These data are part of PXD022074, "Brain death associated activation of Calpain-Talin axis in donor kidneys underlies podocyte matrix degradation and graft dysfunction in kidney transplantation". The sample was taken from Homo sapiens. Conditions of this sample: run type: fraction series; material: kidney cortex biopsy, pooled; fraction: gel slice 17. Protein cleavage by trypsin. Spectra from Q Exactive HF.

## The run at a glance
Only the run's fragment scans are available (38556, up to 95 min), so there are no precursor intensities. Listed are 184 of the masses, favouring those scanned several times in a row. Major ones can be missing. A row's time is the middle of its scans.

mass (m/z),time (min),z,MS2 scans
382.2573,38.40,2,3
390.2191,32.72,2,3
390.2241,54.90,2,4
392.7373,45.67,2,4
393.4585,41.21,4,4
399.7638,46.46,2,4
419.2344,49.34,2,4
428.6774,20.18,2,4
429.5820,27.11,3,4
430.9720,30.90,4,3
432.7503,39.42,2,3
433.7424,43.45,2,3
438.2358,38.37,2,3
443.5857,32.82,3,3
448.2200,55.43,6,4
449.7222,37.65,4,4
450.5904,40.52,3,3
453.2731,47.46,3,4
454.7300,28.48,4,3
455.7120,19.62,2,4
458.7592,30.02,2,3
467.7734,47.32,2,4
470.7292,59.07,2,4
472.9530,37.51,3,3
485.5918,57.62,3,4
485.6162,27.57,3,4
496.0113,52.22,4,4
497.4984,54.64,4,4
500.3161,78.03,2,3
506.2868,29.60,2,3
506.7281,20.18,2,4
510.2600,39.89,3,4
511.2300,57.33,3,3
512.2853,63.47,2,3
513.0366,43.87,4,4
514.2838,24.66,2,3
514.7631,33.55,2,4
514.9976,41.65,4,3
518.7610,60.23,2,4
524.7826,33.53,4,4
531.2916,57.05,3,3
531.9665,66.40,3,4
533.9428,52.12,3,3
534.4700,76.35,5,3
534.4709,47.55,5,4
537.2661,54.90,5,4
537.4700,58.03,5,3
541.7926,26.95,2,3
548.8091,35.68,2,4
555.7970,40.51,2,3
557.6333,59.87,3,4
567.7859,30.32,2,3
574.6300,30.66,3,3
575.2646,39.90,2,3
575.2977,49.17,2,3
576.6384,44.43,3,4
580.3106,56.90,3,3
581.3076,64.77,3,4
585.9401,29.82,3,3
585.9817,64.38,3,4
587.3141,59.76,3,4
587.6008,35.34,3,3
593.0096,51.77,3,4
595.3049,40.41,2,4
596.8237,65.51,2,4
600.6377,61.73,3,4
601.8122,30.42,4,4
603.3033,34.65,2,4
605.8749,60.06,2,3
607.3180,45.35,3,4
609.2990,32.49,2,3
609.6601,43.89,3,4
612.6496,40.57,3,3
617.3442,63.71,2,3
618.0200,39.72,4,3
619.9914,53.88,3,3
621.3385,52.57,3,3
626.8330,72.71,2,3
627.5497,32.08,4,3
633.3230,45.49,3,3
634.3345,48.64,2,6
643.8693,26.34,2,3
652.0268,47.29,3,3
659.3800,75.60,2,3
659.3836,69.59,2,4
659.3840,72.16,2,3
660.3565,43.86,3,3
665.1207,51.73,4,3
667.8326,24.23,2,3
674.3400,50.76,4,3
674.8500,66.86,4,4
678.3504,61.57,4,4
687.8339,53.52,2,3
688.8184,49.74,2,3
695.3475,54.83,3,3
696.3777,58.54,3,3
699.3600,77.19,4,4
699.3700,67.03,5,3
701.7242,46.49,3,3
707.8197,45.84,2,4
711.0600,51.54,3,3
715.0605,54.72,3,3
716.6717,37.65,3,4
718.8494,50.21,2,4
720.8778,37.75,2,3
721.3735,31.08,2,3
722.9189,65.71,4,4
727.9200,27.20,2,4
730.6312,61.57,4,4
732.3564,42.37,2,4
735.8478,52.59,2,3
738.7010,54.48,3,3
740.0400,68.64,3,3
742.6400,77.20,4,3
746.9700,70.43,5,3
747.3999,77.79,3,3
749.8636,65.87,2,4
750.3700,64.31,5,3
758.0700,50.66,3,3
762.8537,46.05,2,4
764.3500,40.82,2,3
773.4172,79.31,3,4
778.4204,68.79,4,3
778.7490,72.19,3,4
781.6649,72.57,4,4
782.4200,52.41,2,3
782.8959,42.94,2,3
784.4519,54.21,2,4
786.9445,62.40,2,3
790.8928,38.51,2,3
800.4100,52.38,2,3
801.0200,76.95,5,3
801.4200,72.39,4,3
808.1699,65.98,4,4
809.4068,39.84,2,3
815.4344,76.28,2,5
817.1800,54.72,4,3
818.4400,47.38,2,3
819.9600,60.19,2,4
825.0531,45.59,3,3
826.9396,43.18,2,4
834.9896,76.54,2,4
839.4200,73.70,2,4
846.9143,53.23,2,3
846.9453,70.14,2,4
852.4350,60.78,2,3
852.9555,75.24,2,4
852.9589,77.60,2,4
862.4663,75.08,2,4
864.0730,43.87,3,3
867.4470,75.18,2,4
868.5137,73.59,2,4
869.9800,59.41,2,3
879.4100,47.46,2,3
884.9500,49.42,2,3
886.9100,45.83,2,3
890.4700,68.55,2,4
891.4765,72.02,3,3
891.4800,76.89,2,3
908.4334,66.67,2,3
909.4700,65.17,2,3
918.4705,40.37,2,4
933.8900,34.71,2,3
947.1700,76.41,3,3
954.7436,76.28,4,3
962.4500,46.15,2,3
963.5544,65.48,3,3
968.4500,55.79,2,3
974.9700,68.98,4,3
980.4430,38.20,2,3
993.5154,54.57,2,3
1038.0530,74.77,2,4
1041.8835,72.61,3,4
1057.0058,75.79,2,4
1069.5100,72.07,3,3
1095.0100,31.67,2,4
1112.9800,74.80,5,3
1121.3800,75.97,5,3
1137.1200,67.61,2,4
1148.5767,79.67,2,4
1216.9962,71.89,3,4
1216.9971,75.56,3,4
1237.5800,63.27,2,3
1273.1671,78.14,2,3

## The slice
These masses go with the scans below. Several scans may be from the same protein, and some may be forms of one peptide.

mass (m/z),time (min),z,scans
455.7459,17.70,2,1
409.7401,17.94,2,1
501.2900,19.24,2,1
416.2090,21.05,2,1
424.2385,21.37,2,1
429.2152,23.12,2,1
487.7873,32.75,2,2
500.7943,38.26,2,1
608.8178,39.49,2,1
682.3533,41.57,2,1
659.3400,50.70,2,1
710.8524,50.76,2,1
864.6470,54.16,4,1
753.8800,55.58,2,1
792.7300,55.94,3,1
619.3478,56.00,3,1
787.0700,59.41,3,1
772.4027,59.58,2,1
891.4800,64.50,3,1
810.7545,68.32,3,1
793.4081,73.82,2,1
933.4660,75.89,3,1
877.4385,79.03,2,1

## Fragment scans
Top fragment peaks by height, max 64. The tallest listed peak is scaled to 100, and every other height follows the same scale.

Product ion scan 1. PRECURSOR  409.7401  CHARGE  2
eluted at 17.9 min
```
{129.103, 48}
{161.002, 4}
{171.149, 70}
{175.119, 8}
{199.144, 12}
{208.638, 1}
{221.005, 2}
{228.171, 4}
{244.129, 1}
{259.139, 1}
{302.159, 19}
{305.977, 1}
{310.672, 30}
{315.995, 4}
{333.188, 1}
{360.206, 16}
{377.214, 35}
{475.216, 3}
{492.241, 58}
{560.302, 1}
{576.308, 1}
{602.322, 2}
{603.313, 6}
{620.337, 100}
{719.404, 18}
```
Assignments: 620.337 (y5), 171.149 (a2), 492.241 (y4), 377.214 (y3), 310.672 (y5^2+), 302.159 (y5-17^2+), 719.404 (y6), 360.206 (y6^2+), 199.144 (b2), 175.119 (y1), 603.313 (y5-17), 228.171 (int VK), 475.216 (y4-17), 602.322 (y5-18), 259.139 (y2-17), 244.129 (int KD)
Possible sequences: {"VVKDTTR": 0.99}
Source protein: V-type proton ATPase subunit E 1 (ATP6V1E1, P36543)

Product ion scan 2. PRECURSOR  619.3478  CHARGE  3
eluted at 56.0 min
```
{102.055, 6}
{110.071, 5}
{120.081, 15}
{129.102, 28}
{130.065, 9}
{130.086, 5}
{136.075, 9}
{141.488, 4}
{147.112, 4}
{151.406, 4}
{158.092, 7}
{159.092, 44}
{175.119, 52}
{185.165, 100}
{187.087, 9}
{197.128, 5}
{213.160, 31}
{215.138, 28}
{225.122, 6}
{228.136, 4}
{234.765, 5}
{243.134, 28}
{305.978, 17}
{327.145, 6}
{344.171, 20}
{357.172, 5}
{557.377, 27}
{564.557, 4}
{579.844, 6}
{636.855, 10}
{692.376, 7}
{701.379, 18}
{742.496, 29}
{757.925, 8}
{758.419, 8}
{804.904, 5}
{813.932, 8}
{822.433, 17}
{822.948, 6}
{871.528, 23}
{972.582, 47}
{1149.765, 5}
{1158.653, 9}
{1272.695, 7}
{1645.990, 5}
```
Assignments: 185.165 (a2), 175.119 (y1), 972.582 (y9), 159.092 (imm W), 213.160 (b2), 742.496 (y7), 243.134 (int IE), 215.138 (int IE-28), 557.377 (y5), 871.528 (y8), 701.379 (y12^2+), 822.433 (y14^2+), 636.855 (y11^2+), 1158.653 (y10), 757.925 (y13^2+), 813.932 (y14-17^2+), 1272.695 (y11), 692.376 (y12-18^2+), 158.092 (y1-17), 225.122 (int IE-18), 102.055 (imm E), 579.844 (y10^2+)
Possible sequences: {"VIELENWTEGKGLIVR": 0.99}
Source protein: Ethylmalonyl-CoA decarboxylase (ECHDC1, Q9NTX5)

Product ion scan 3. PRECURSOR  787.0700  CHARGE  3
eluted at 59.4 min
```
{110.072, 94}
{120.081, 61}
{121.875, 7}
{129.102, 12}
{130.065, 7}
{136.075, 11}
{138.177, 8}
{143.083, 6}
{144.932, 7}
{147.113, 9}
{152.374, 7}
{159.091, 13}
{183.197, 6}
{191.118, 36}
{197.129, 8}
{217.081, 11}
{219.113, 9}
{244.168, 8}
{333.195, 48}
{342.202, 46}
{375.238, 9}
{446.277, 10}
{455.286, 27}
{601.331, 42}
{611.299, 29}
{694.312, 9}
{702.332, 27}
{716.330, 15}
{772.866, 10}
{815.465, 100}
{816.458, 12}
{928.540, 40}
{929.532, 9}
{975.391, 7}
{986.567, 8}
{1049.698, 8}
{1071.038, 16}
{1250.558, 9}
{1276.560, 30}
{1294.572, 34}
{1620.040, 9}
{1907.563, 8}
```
Assignments: 815.465 (y7), 110.072 (imm H), 120.081 (imm F), 601.331 (y5), 928.540 (y8), 191.118 (a2), 1294.572 (b11), 1276.560 (b11-18), 1071.038 (y18^2+), 716.330 (b12^2+), 159.091 (imm W), 217.081 (int ES), 772.866 (b13^2+), 219.113 (b2), 375.238 (y3)
Possible sequences: {"AFSMDDRIAWTHITIPESLR": 0.90}
Source protein: Toll-interacting protein (TOLLIP, Q9H0E2)

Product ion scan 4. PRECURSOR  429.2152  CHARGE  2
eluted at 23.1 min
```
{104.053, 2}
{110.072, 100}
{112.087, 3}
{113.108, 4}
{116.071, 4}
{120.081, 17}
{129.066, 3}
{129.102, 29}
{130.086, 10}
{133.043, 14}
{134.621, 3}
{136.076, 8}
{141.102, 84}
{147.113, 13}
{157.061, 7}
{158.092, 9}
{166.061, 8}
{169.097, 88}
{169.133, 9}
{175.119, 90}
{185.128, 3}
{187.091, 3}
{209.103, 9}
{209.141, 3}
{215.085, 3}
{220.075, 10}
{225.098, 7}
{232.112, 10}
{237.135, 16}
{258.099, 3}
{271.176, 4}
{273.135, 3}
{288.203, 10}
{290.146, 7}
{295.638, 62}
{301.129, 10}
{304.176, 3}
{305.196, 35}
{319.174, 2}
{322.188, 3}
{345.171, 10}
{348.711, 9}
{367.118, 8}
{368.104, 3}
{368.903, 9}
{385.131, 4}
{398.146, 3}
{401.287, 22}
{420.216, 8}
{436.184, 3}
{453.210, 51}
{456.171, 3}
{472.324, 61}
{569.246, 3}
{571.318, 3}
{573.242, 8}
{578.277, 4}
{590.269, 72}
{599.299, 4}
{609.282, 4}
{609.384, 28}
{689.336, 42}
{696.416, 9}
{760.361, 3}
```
Assignments: 110.072 (imm H), 175.119 (y1), 169.097 (b2), 141.102 (a2), 590.269 (y4), 295.638 (y4^2+), 453.210 (y3), 689.336 (y5), 237.135 (int VH), 301.129 (int HY), 345.171 (y5^2+), 158.092 (y1-17), 420.216 (prec-18^2+), 573.242 (y4-17), 136.076 (imm Y), 290.146 (y2), 209.141 (int VH-28), 112.087 (imm R-17), 436.184 (y3-17), 273.135 (int HY-28)
Possible sequences: {"(+26)-AAVHYDR": 0.85}
Source protein: THO complex subunit 4 (ALYREF, Q86V81)

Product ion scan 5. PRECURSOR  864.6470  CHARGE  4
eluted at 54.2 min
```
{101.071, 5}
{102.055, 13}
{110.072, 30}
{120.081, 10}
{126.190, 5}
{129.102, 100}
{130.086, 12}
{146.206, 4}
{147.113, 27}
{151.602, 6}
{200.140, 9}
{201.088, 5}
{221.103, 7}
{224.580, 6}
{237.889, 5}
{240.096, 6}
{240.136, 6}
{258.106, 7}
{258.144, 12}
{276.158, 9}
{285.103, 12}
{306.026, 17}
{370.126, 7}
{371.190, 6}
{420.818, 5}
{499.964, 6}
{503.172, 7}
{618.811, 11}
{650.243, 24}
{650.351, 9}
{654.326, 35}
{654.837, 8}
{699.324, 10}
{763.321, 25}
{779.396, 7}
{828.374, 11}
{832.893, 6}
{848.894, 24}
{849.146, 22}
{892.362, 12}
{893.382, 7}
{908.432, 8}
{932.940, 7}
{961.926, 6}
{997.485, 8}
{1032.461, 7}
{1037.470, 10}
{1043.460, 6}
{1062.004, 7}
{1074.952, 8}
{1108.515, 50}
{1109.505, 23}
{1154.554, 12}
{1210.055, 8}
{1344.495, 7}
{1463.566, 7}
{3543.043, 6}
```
Assignments: 129.102 (y1-18), 1108.515 (y9), 654.326 (y11^2+), 110.072 (imm H), 147.113 (y1), 763.321 (b6), 650.243 (b5), 102.055 (imm E), 130.086 (y1-17), 892.362 (b7), 285.103 (b2), 258.144 (y2-18), 618.811 (y10^2+), 828.374 (b7-64), 120.081 (imm F), 1037.470 (y8), 699.324 (b6-64), 200.140 (int KA), 276.158 (y2), 650.351 (y5), 908.432 (y7), 1210.055 (b21^2+), 1074.952 (b18^2+), 1463.566 (b12), 779.396 (y6), 932.940 (y16^2+), 221.103 (b2-64), 503.172 (b4), 258.106 (int EQ), 832.893 (y14^2+), 371.190 (int IEQ), 240.096 (int EQ-18), 101.071 (imm Q), 201.088 (int EA)
Possible sequences: {"HM(ox)M(ox)AFIEQEANEKAEEIDAKAEEEFNIEK": 0.99}
Source protein: V-type proton ATPase subunit E 1 (ATP6V1E1, P36543) (or a close relative)

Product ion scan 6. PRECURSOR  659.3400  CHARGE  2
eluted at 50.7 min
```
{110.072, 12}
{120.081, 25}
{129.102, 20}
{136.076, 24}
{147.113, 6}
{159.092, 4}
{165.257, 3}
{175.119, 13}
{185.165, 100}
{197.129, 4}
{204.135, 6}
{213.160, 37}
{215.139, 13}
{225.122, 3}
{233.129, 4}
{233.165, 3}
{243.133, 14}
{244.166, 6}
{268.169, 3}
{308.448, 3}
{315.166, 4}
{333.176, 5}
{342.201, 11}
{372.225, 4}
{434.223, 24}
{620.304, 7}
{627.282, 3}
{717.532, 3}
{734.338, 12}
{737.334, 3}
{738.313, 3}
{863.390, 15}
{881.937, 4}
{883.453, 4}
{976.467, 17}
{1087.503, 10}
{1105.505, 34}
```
Against scan 2, this peptide measures about 538.36 Da lighter. The peaks in common include that scan's b2. Shifted by that mass: that scan's y7 to 204.135 (y2 here), y8 to 333.176 (y3 here), y9 to 434.223 (y4 here), y10 to 620.304 (y5 here), y11 to 734.338 (y6 here).
Assignments: 185.165 (a2), 213.160 (b2), 1105.505 (y9), 434.223 (y4), 129.102 (y1-18), 976.467 (y8), 863.390 (y7), 243.133 (int IE), 215.139 (int IE-28), 734.338 (y6), 342.201 (b3), 1087.503 (y9-18), 620.304 (y5), 204.135 (y2), 147.113 (y1), 333.176 (y3), 315.166 (y3-18), 159.092 (imm W), 225.122 (int IE-18)
Possible sequences: {"VIELENWTEGK": 0.99}
Source protein: Ethylmalonyl-CoA decarboxylase (ECHDC1, Q9NTX5)

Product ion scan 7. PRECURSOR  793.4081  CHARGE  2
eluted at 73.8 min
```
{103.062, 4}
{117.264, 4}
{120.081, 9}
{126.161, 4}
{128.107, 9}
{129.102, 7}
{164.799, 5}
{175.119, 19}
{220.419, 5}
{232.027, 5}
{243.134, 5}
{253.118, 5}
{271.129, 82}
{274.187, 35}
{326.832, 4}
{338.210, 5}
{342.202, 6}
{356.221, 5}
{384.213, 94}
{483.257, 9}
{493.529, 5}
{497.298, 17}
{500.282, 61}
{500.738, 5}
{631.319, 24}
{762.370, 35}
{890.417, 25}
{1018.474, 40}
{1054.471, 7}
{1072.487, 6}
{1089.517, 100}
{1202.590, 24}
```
Assignments: 1089.517 (y9), 384.213 (b3), 271.129 (b2), 500.282 (y4), 1018.474 (y8), 274.187 (y2), 762.370 (y6), 890.417 (y7), 1202.590 (y10), 631.319 (y5), 175.119 (y1), 497.298 (b4), 483.257 (y4-17), 128.107 (a1), 1072.487 (y9-17), 342.202 (int DLI), 243.134 (a2), 356.221 (a3), 253.118 (b2-18), 500.738 (y8-18^2+)
Possible sequences: {"(ac)-LDLIAQQMMPEVR": 0.85}
Source protein: V-type proton ATPase subunit E 1 (ATP6V1E1, P36543)

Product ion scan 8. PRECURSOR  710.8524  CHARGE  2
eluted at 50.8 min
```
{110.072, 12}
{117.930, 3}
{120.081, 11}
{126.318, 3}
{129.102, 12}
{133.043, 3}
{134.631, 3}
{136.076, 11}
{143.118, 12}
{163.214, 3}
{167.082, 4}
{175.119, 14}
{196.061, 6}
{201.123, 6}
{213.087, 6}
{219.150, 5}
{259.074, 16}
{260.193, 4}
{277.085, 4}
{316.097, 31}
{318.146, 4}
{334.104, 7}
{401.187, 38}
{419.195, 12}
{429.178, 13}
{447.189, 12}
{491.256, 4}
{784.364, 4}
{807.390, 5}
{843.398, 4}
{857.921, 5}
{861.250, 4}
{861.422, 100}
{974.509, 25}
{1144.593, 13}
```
Assignments: 861.422 (y8), 316.097 (b3-18), 974.509 (y9), 259.074 (b2-18), 175.119 (y1), 1144.593 (y11), 429.178 (b4-18), 419.195 (a4), 447.189 (b4), 334.104 (b3), 213.087 (b2-64), 318.146 (int M(ox)GI), 491.256 (y5), 277.085 (b2), 843.398 (y8-18)
Possible sequences: {"EM(ox)GIIPSWGGTTR": 0.90}
Source protein: Ethylmalonyl-CoA decarboxylase (ECHDC1, Q9NTX5)

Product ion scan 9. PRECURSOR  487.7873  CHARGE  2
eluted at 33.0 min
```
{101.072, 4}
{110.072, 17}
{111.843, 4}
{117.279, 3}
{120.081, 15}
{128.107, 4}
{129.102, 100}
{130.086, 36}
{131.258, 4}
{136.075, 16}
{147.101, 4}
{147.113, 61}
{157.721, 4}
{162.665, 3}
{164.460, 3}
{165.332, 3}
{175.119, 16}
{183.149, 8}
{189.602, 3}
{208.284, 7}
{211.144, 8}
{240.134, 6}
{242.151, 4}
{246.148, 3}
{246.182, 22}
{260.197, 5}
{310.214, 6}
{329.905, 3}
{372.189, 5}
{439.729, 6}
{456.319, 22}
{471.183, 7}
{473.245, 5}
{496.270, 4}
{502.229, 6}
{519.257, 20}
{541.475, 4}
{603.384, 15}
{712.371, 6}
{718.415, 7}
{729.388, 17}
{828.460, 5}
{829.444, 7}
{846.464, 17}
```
Assignments: 129.102 (y1-18), 147.113 (y1), 130.086 (y1-17), 456.319 (y4), 246.182 (y2), 519.257 (b4), 846.464 (y7), 729.388 (b6), 603.384 (y5), 120.081 (imm F), 211.144 (int PL), 183.149 (int PL-28), 829.444 (y7-17), 718.415 (y6), 310.214 (int PLV), 502.229 (b4-17), 712.371 (b6-17), 240.134 (b2-17), 372.189 (b3), 828.460 (b7), 101.072 (imm Q)
Possible sequences: {"KQDFPLVK": 0.99}
Source protein: V-type proton ATPase subunit E 1 (ATP6V1E1, P36543)

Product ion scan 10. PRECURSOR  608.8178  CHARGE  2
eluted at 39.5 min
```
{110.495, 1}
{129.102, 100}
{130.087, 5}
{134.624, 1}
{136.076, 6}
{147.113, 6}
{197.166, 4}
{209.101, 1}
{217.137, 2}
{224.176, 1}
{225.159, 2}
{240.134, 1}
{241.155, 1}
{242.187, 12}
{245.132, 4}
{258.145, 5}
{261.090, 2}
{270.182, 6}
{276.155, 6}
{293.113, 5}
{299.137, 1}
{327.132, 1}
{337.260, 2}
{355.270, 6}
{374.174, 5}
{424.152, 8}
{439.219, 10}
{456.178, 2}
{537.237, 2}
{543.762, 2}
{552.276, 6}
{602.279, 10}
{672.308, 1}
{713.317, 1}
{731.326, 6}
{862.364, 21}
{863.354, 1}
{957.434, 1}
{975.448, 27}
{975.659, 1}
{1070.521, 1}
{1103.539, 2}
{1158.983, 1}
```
Assignments: 129.102 (y1-18), 975.448 (y7), 862.364 (y6), 242.187 (b2), 439.219 (y3), 602.279 (y4), 424.152 (int MEY), 552.276 (y8^2+), 276.155 (y2), 355.270 (b3), 147.113 (y1), 731.326 (y5), 136.076 (imm Y), 293.113 (int EY), 130.087 (y1-17), 374.174 (int IME), 258.145 (y2-18), 245.132 (int IM), 537.237 (int IMEY), 456.178 (int EYY), 1103.539 (y8), 261.090 (int ME), 337.260 (b3-18), 543.762 (y8-17^2+), 225.159 (b2-17), 217.137 (int IM-28), 713.317 (y5-18), 957.434 (y7-18), 327.132 (int YY), 224.176 (b2-18), 299.137 (int YY-28), 1070.521 (b8)
Possible sequences: {"LKIMEYYEK": 0.99}
Source protein: V-type proton ATPase subunit E 1 (ATP6V1E1, P36543) (or a close relative)

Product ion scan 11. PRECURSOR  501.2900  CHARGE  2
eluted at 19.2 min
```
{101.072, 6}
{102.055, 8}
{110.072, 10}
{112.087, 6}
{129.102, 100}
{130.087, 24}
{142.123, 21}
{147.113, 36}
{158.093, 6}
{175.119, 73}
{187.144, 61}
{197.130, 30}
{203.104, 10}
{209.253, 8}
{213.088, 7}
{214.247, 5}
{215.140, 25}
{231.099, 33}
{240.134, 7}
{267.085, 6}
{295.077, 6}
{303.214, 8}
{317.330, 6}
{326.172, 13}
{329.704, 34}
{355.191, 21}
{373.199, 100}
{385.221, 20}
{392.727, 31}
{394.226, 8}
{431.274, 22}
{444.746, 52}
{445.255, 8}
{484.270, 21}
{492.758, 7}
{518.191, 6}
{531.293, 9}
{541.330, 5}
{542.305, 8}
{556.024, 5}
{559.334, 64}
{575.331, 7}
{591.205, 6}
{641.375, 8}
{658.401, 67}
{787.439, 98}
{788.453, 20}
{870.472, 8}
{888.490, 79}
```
Assignments: 787.439 (y6), 888.490 (y7), 175.119 (y1), 658.401 (y5), 559.334 (y4), 187.144 (a2), 444.746 (y7^2+), 329.704 (y5^2+), 231.099 (int TE), 197.130 (b2-18), 215.140 (b2), 431.274 (y3), 385.221 (y6-18^2+), 326.172 (b3-18), 203.104 (int TE-28), 394.226 (y6^2+), 641.375 (y5-17), 542.305 (y4-17), 303.214 (y2), 102.055 (imm E), 870.472 (y7-18), 213.088 (int TE-18), 112.087 (imm R-17), 158.093 (y1-17), 101.072 (imm Q)
Possible sequences: {"ITEVQQKR": 0.99}
Source protein: Exosome complex component RRP4 (EXOSC2, Q13868)

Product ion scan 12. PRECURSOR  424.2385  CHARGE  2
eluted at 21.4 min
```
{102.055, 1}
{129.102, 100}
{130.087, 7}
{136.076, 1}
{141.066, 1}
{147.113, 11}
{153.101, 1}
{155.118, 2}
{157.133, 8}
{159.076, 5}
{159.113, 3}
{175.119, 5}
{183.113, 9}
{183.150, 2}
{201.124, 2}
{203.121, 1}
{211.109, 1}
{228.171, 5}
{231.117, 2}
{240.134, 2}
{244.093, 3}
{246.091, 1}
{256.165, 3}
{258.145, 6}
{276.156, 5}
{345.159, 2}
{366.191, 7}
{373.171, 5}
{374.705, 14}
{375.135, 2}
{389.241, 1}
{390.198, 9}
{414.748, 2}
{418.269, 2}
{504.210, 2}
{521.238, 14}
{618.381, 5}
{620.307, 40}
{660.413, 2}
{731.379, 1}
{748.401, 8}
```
Assignments: 129.102 (y1-18), 620.307 (y5), 374.705 (y6^2+), 521.238 (y4), 147.113 (y1), 390.198 (y3), 748.401 (y6), 366.191 (y6-17^2+), 130.087 (y1-17), 258.145 (y2-18), 276.156 (y2), 373.171 (y3-17), 228.171 (b2), 244.093 (int NE), 345.159 (int VMN), 375.135 (int MNE), 504.210 (y4-17), 231.117 (int VM), 102.055 (imm E), 203.121 (int VM-28), 246.091 (int MN), 731.379 (y6-17)
Possible sequences: {"VKVMNEK": 0.99}
Source protein: Required for meiotic nuclear division protein 1 homolog (RMND1, Q9NWS8)

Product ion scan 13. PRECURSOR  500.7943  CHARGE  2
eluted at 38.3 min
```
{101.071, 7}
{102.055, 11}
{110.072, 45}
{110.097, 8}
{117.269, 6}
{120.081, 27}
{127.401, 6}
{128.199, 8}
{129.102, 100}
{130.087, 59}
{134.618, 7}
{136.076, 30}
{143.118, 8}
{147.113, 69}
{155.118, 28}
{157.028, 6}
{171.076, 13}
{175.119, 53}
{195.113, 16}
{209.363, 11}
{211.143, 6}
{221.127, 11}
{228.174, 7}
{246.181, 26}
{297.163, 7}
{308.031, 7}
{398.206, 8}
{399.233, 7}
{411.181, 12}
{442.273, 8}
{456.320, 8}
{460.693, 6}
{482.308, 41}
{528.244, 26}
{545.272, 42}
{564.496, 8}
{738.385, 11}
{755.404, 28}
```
Relative to scan 9, this peptide measures about 26.01 Da heavier. Recurring here: that scan's y1, y2 and y4. Moved by the same mass: scan 9's b3 to 398.206, b4 to 545.272, b6 to 755.404.
Assignments: 129.102 (y1-18), 147.113 (y1), 130.087 (y1-17), 545.272 (b4), 155.118 (b1), 755.404 (b6), 120.081 (imm F), 528.244 (b4-17), 246.181 (y2), 738.385 (b6-17), 456.320 (y4), 398.206 (b3), 101.071 (imm Q), 211.143 (int PL)
Possible sequences: {"(+26)-KQDFPLVK": 0.90}
Source protein: V-type proton ATPase subunit E 1 (ATP6V1E1, P36543)

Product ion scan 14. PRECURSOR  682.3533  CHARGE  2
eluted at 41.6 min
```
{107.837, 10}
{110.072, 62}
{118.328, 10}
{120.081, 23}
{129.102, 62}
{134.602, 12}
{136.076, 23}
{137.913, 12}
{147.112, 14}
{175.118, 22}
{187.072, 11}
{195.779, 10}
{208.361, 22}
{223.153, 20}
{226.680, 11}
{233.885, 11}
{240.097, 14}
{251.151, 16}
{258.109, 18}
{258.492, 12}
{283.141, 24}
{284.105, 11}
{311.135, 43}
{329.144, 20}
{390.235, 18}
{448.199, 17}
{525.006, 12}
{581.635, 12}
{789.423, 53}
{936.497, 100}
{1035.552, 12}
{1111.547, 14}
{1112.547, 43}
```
Assignments: 936.497 (y7), 129.102 (y1-18), 789.423 (y6), 311.135 (b4-18), 120.081 (imm F), 329.144 (b4), 390.235 (y3), 258.109 (b3), 448.199 (int FWN), 147.112 (y1), 240.097 (b3-18), 1035.552 (y8), 187.072 (b2)
Possible sequences: {"EGAAVFWNVKDK": 0.99}
Source protein: Required for meiotic nuclear division protein 1 homolog (RMND1, Q9NWS8)

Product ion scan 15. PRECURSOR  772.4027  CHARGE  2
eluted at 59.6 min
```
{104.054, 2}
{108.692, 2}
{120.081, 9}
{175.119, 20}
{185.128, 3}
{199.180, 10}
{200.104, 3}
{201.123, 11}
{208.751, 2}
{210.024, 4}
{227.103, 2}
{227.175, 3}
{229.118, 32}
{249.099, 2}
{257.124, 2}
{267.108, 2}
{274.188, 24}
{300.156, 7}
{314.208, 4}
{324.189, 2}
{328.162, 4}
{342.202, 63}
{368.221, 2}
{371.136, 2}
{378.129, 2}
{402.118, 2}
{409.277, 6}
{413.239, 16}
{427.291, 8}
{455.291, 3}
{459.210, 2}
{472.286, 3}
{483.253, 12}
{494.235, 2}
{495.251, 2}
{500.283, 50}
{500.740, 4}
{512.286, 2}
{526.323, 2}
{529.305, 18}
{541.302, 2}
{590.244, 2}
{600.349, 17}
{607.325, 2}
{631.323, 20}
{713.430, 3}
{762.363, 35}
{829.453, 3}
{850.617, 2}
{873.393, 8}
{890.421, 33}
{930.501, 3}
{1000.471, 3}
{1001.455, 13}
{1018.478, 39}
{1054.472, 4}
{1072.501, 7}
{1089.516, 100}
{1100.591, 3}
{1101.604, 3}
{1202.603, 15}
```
Relative to scan 7, the neutral mass is about 42.01 Da lighter. The peaks in common include that scan's y2, y4, y5, y6, y7, y8, y9 and y10. Moved by the same mass: that scan's b2 to 229.118, b3 to 342.202.
Assignments: 1089.516 (y9), 342.202 (b3), 500.283 (y4), 1018.478 (y8), 762.363 (y6), 890.421 (y7), 229.118 (b2), 274.188 (y2), 175.119 (y1), 631.323 (y5), 413.239 (int DLIA), 1202.603 (y10), 1001.455 (y8-17), 483.253 (y4-17), 201.123 (a2), 199.180 (int LI-28), 873.393 (y7-17), 328.162 (int AQQ), 500.740 (y8-18^2+), 314.208 (a3), 227.175 (int LI), 1000.471 (y8-18), 200.104 (int AQ), 185.128 (int IA), 526.323 (b5), 104.054 (imm M), 324.189 (b3-18), 257.124 (int QQ), 227.103 (int PE)
Possible sequences: {"LDLIAQQMMPEVR": 0.99}
Source protein: V-type proton ATPase subunit E 1 (ATP6V1E1, P36543)

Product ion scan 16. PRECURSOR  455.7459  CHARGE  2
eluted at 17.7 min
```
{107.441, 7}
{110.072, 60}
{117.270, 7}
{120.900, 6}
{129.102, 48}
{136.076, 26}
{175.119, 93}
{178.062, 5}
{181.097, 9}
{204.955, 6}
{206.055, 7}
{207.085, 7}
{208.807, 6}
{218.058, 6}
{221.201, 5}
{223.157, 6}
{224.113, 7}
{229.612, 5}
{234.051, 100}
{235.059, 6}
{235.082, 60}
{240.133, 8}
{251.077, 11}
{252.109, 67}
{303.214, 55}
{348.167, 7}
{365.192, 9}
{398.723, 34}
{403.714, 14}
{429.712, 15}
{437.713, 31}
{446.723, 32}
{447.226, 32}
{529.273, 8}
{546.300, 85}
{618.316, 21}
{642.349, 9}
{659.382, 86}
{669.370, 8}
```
Assignments: 175.119 (y1), 659.382 (y5), 546.300 (y4), 252.109 (b2), 235.082 (b2-17), 110.072 (imm H), 303.214 (y2), 398.723 (y6^2+), 365.192 (b3), 529.273 (y4-17), 348.167 (b3-17), 224.113 (a2)
Possible sequences: {"NHLNEKR": 0.99}
Source protein: Required for meiotic nuclear division protein 1 homolog (RMND1, Q9NWS8)

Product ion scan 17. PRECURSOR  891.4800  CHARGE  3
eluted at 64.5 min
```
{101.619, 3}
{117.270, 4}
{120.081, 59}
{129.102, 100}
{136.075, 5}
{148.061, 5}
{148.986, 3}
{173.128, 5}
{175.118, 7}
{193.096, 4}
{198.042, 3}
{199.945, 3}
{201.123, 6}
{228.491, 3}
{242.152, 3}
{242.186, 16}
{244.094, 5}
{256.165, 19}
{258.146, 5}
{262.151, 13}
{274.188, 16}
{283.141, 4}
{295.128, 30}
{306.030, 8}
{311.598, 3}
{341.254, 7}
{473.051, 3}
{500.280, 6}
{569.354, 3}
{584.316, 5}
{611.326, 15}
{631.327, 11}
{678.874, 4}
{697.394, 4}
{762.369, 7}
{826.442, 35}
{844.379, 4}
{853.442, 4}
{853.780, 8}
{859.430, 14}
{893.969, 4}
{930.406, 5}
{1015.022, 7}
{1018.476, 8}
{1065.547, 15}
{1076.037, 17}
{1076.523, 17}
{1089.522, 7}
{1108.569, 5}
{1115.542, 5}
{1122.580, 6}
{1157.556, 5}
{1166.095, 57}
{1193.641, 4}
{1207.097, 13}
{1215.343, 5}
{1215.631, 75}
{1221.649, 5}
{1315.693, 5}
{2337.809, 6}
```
Assignments: 1215.631 (y21^2+), 1166.095 (y20^2+), 274.188 (y2), 242.186 (b2), 1065.547 (y18^2+), 1207.097 (y21-17^2+), 631.327 (y5), 1018.476 (y8), 1015.022 (y17^2+), 762.369 (y6), 1089.522 (y9), 175.118 (y1), 341.254 (b3), 500.280 (y4), 1122.580 (y19^2+), 1315.693 (y11), 893.969 (y15^2+), 678.874 (b12^2+)
Possible sequences: {"IKVSNTLESRLDLIAQQMMPEVR as its M+1 isotope": 0.99}
Source protein: V-type proton ATPase subunit E 1 (ATP6V1E1, P36543)

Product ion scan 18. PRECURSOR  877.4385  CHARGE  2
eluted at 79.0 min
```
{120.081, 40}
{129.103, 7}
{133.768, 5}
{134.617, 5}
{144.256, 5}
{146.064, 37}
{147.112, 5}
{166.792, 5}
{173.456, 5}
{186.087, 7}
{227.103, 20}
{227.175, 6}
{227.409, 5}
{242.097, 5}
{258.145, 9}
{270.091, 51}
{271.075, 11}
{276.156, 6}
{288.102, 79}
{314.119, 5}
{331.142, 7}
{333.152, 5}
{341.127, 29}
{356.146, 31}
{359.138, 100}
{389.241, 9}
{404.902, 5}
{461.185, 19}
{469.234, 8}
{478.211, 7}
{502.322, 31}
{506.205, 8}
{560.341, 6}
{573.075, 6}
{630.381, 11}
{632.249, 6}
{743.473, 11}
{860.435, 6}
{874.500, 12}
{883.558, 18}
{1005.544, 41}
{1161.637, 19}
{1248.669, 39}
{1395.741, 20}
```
Assignments: 359.138 (b3), 288.102 (b2), 270.091 (b2-18), 1005.544 (y8), 120.081 (imm F), 1248.669 (y11), 146.064 (a1), 502.322 (y4), 341.127 (b3-18), 1395.741 (y12), 1161.637 (y10), 874.500 (y7), 271.075 (b2-17), 743.473 (y6), 630.381 (y5), 258.145 (y2-18), 389.241 (y3), 506.205 (b4), 186.087 (int NA), 129.103 (y1-18), 478.211 (a4), 331.142 (a3), 632.249 (b6-18), 227.175 (int LL), 276.156 (y2), 147.112 (y1)
Possible sequences: {"(+26)-M(ox)NAFSGVMMLQLLEK": 0.80}
Source protein: Ethylmalonyl-CoA decarboxylase (ECHDC1, Q9NTX5), if the peptide is right

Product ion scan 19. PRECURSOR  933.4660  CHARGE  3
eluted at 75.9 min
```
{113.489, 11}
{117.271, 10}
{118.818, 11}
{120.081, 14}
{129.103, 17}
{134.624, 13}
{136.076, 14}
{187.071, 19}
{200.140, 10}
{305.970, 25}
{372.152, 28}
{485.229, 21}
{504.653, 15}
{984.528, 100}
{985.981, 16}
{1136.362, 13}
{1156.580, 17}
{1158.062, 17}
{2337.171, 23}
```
Assignments: 984.528 (b10), 372.152 (b4), 485.229 (b5), 187.071 (b2), 1156.580 (y10), 985.981 (y18^2+), 120.081 (imm F), 200.140 (int AK)
Possible sequences: {"DAANILVMGVENSAKEGDPGTIFFFR": 0.60}
Source protein: Required for meiotic nuclear division protein 1 homolog (RMND1, Q9NWS8), if the peptide is right

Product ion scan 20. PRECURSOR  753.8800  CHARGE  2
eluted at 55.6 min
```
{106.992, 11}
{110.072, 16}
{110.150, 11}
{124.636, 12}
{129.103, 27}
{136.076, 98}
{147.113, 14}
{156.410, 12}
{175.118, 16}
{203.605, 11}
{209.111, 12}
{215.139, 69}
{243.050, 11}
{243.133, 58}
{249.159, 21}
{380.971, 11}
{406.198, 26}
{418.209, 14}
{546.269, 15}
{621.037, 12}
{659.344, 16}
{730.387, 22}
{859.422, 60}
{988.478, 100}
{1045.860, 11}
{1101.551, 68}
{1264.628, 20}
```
Assignments: 988.478 (y8), 136.076 (imm Y), 215.139 (a2), 1101.551 (y9), 859.422 (y7), 243.133 (b2), 406.198 (b3), 730.387 (y6), 1264.628 (y10), 659.344 (y5), 175.118 (y1), 546.269 (y4), 418.209 (y3)
Possible sequences: {"ELYLEEALQNER": 0.90}
Source protein: Ethylmalonyl-CoA decarboxylase (ECHDC1, Q9NTX5)

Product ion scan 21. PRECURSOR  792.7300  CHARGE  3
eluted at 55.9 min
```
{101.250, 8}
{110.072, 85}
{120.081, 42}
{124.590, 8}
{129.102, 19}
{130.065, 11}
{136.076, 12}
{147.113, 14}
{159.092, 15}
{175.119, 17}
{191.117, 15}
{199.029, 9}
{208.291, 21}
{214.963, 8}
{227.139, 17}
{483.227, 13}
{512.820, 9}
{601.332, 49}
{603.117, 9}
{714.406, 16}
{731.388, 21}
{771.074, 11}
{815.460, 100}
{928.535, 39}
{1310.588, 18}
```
Assignments: 815.460 (y7), 110.072 (imm H), 601.332 (y5), 120.081 (imm F), 928.535 (y8), 1310.588 (b11), 175.119 (y1), 714.406 (y6), 159.092 (imm W), 191.117 (a2)
Possible sequences: {"AFSM(ox)DDRIAWTHITIPESLR as its M+1 isotope": 0.80, "AFSMDDRIAW(ox)THITIPESLR as its M+1 isotope": 0.10}
Localization is not certain.
Source protein: Toll-interacting protein (TOLLIP, Q9H0E2)

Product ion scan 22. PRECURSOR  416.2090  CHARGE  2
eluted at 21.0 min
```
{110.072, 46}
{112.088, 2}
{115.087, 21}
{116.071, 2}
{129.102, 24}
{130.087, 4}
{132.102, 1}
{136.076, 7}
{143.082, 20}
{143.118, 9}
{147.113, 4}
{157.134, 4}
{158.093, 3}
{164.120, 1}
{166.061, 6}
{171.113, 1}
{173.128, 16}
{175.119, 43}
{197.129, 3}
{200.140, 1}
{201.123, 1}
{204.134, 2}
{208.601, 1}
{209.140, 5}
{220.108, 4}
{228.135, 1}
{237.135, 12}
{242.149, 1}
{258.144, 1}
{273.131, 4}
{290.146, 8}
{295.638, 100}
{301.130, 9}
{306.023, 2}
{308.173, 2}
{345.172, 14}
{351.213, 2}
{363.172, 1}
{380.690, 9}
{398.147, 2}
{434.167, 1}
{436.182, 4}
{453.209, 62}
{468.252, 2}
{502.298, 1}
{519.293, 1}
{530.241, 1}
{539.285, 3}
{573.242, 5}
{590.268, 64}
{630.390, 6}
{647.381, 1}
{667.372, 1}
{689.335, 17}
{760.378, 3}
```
Compared with scan 4, the neutral mass is about 26.01 Da lighter. Recurring here: that scan's y1, y2, y3, y4, y4^2+, y5 and y5^2+. Moved by the same mass: that scan's b2 to 143.082.
Assignments: 295.638 (y4^2+), 590.268 (y4), 453.209 (y3), 110.072 (imm H), 175.119 (y1), 115.087 (a2), 143.082 (b2), 689.335 (y5), 345.172 (y5^2+), 237.135 (int VH), 380.690 (y6^2+), 143.118 (int AV-28), 301.130 (int HY), 290.146 (y2), 136.076 (imm Y), 209.140 (int VH-28), 573.242 (y4-17), 436.182 (y3-17), 158.093 (y1-17), 760.378 (y6), 112.088 (imm R-17), 308.173 (int AVH), 171.113 (int AV), 242.149 (b3)
Possible sequences: {"AAVHYDR": 0.99}
Source protein: THO complex subunit 4 (ALYREF, Q86V81)

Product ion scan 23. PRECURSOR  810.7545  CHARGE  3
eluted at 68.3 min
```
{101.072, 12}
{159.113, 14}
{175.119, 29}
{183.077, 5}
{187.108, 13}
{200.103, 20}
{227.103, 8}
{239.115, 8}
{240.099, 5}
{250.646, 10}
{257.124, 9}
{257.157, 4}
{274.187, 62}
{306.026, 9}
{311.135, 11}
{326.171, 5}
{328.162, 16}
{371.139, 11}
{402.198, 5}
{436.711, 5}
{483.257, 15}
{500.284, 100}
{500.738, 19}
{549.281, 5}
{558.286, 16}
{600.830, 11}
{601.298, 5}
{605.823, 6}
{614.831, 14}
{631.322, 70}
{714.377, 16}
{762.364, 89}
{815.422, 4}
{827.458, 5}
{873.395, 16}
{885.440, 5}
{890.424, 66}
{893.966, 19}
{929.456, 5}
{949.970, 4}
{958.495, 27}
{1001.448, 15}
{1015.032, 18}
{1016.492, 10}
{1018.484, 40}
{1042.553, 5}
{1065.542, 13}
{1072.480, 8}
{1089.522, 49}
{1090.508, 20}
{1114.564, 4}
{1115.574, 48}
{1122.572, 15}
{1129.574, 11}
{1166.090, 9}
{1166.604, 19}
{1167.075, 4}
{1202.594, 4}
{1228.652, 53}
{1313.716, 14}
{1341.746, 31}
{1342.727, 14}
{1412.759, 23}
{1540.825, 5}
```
Against scan 15, the neutral mass is about 886.45 Da heavier. Recurring here: that scan's y2, y4, y5, y6, y7, y8, y9 and y10. Moved by the same mass: scan 15's b2 to 1115.574 (b10 here), b3 to 1228.652 (b11 here), b5 to 1412.759 (b13 here).
Assignments: 500.284 (y4), 762.364 (y6), 631.322 (y5), 890.424 (y7), 274.187 (y2), 1228.652 (b11), 1089.522 (y9), 1115.574 (b10), 1018.484 (y8), 1341.746 (b12), 175.119 (y1), 958.495 (y16^2+), 1412.759 (b13), 200.103 (int AQ), 500.738 (y8-18^2+), 893.966 (y15^2+), 1015.032 (y17^2+), 873.395 (y7-17), 328.162 (int AQQ), 558.286 (b10^2+), 1122.572 (y19^2+), 483.257 (y4-17), 1001.448 (y8-17), 614.831 (b11^2+), 159.113 (a2), 1065.542 (y18^2+), 187.108 (b2), 101.072 (imm Q), 250.646 (y4^2+), 1166.090 (y20^2+), 257.124 (int QQ), 1072.480 (y9-17), 227.103 (int PE), 605.823 (b11-18^2+), 402.198 (b4), 326.171 (int PEV), 885.440 (y15-17^2+), 549.281 (b10-18^2+), 1540.825 (b14), 436.711 (y7-18^2+), 949.970 (y16-17^2+), 1202.594 (y10), 257.157 (y2-17)
Possible sequences: {"VSNTLESRLDLIAQQMMPEVR": 0.99}
Source protein: V-type proton ATPase subunit E 1 (ATP6V1E1, P36543)

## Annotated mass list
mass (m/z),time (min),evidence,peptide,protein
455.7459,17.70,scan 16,NHLNEKR,RMND1
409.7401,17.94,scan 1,VVKDTTR,ATP6V1E1
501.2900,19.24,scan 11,ITEVQQKR,EXOSC2
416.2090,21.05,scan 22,AAVHYDR,ALYREF
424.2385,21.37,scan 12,VKVMNEK,RMND1
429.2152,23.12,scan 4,(+26)-AAVHYDR,ALYREF
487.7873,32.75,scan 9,KQDFPLVK,ATP6V1E1
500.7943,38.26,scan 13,(+26)-KQDFPLVK,ATP6V1E1
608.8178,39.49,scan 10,LKIMEYYEK,ATP6V1E1 (or a close relative)
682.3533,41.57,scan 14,EGAAVFWNVKDK,RMND1
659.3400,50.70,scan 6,VIELENWTEGK,ECHDC1
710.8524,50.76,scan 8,EM(ox)GIIPSWGGTTR,ECHDC1
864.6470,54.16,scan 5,HM(ox)M(ox)AFIEQEANEKAEEIDAKAEEEFNIEK,ATP6V1E1 (or a close relative)
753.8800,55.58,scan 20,ELYLEEALQNER,ECHDC1
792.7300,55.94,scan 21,AFSM(ox)DDRIAWTHITIPESLR as its M+1 isotope (site uncertain),TOLLIP
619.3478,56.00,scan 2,VIELENWTEGKGLIVR,ECHDC1
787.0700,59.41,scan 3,AFSMDDRIAWTHITIPESLR,TOLLIP
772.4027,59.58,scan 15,LDLIAQQMMPEVR,ATP6V1E1
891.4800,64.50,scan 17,IKVSNTLESRLDLIAQQMMPEVR as its M+1 isotope,ATP6V1E1
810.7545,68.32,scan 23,VSNTLESRLDLIAQQMMPEVR,ATP6V1E1
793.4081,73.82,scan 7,(ac)-LDLIAQQMMPEVR,ATP6V1E1
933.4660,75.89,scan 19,DAANILVMGVENSAKEGDPGTIFFFR (uncertain),"RMND1, if the peptide is right"
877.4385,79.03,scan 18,(+26)-M(ox)NAFSGVMMLQLLEK (uncertain),"ECHDC1, if the peptide is right"

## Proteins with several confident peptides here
- Scans 1, 5, 7, 9, 10, 13, 15, 17 and 23: 7 peptides of V-type proton ATPase subunit E 1 (ATP6V1E1, P36543). These scans cover residues 14-42, 51-59, 105-111, 138-145 and 190-212 of its 226 residues. 2 of the peptides could also come from a close relative.
- Scans 2, 6, 8 and 20: 4 peptides of Ethylmalonyl-CoA decarboxylase (ECHDC1, Q9NTX5). These scans cover residues 90-105, 186-198 and 272-283 of its 307 residues. Scan 18 may belong here too.
- Scans 12, 14 and 16: 3 peptides of Required for meiotic nuclear division protein 1 homolog (RMND1, Q9NWS8). These scans cover residues 231-242, 399-405 and 418-424 of its 449 residues. Scan 19 may belong here too.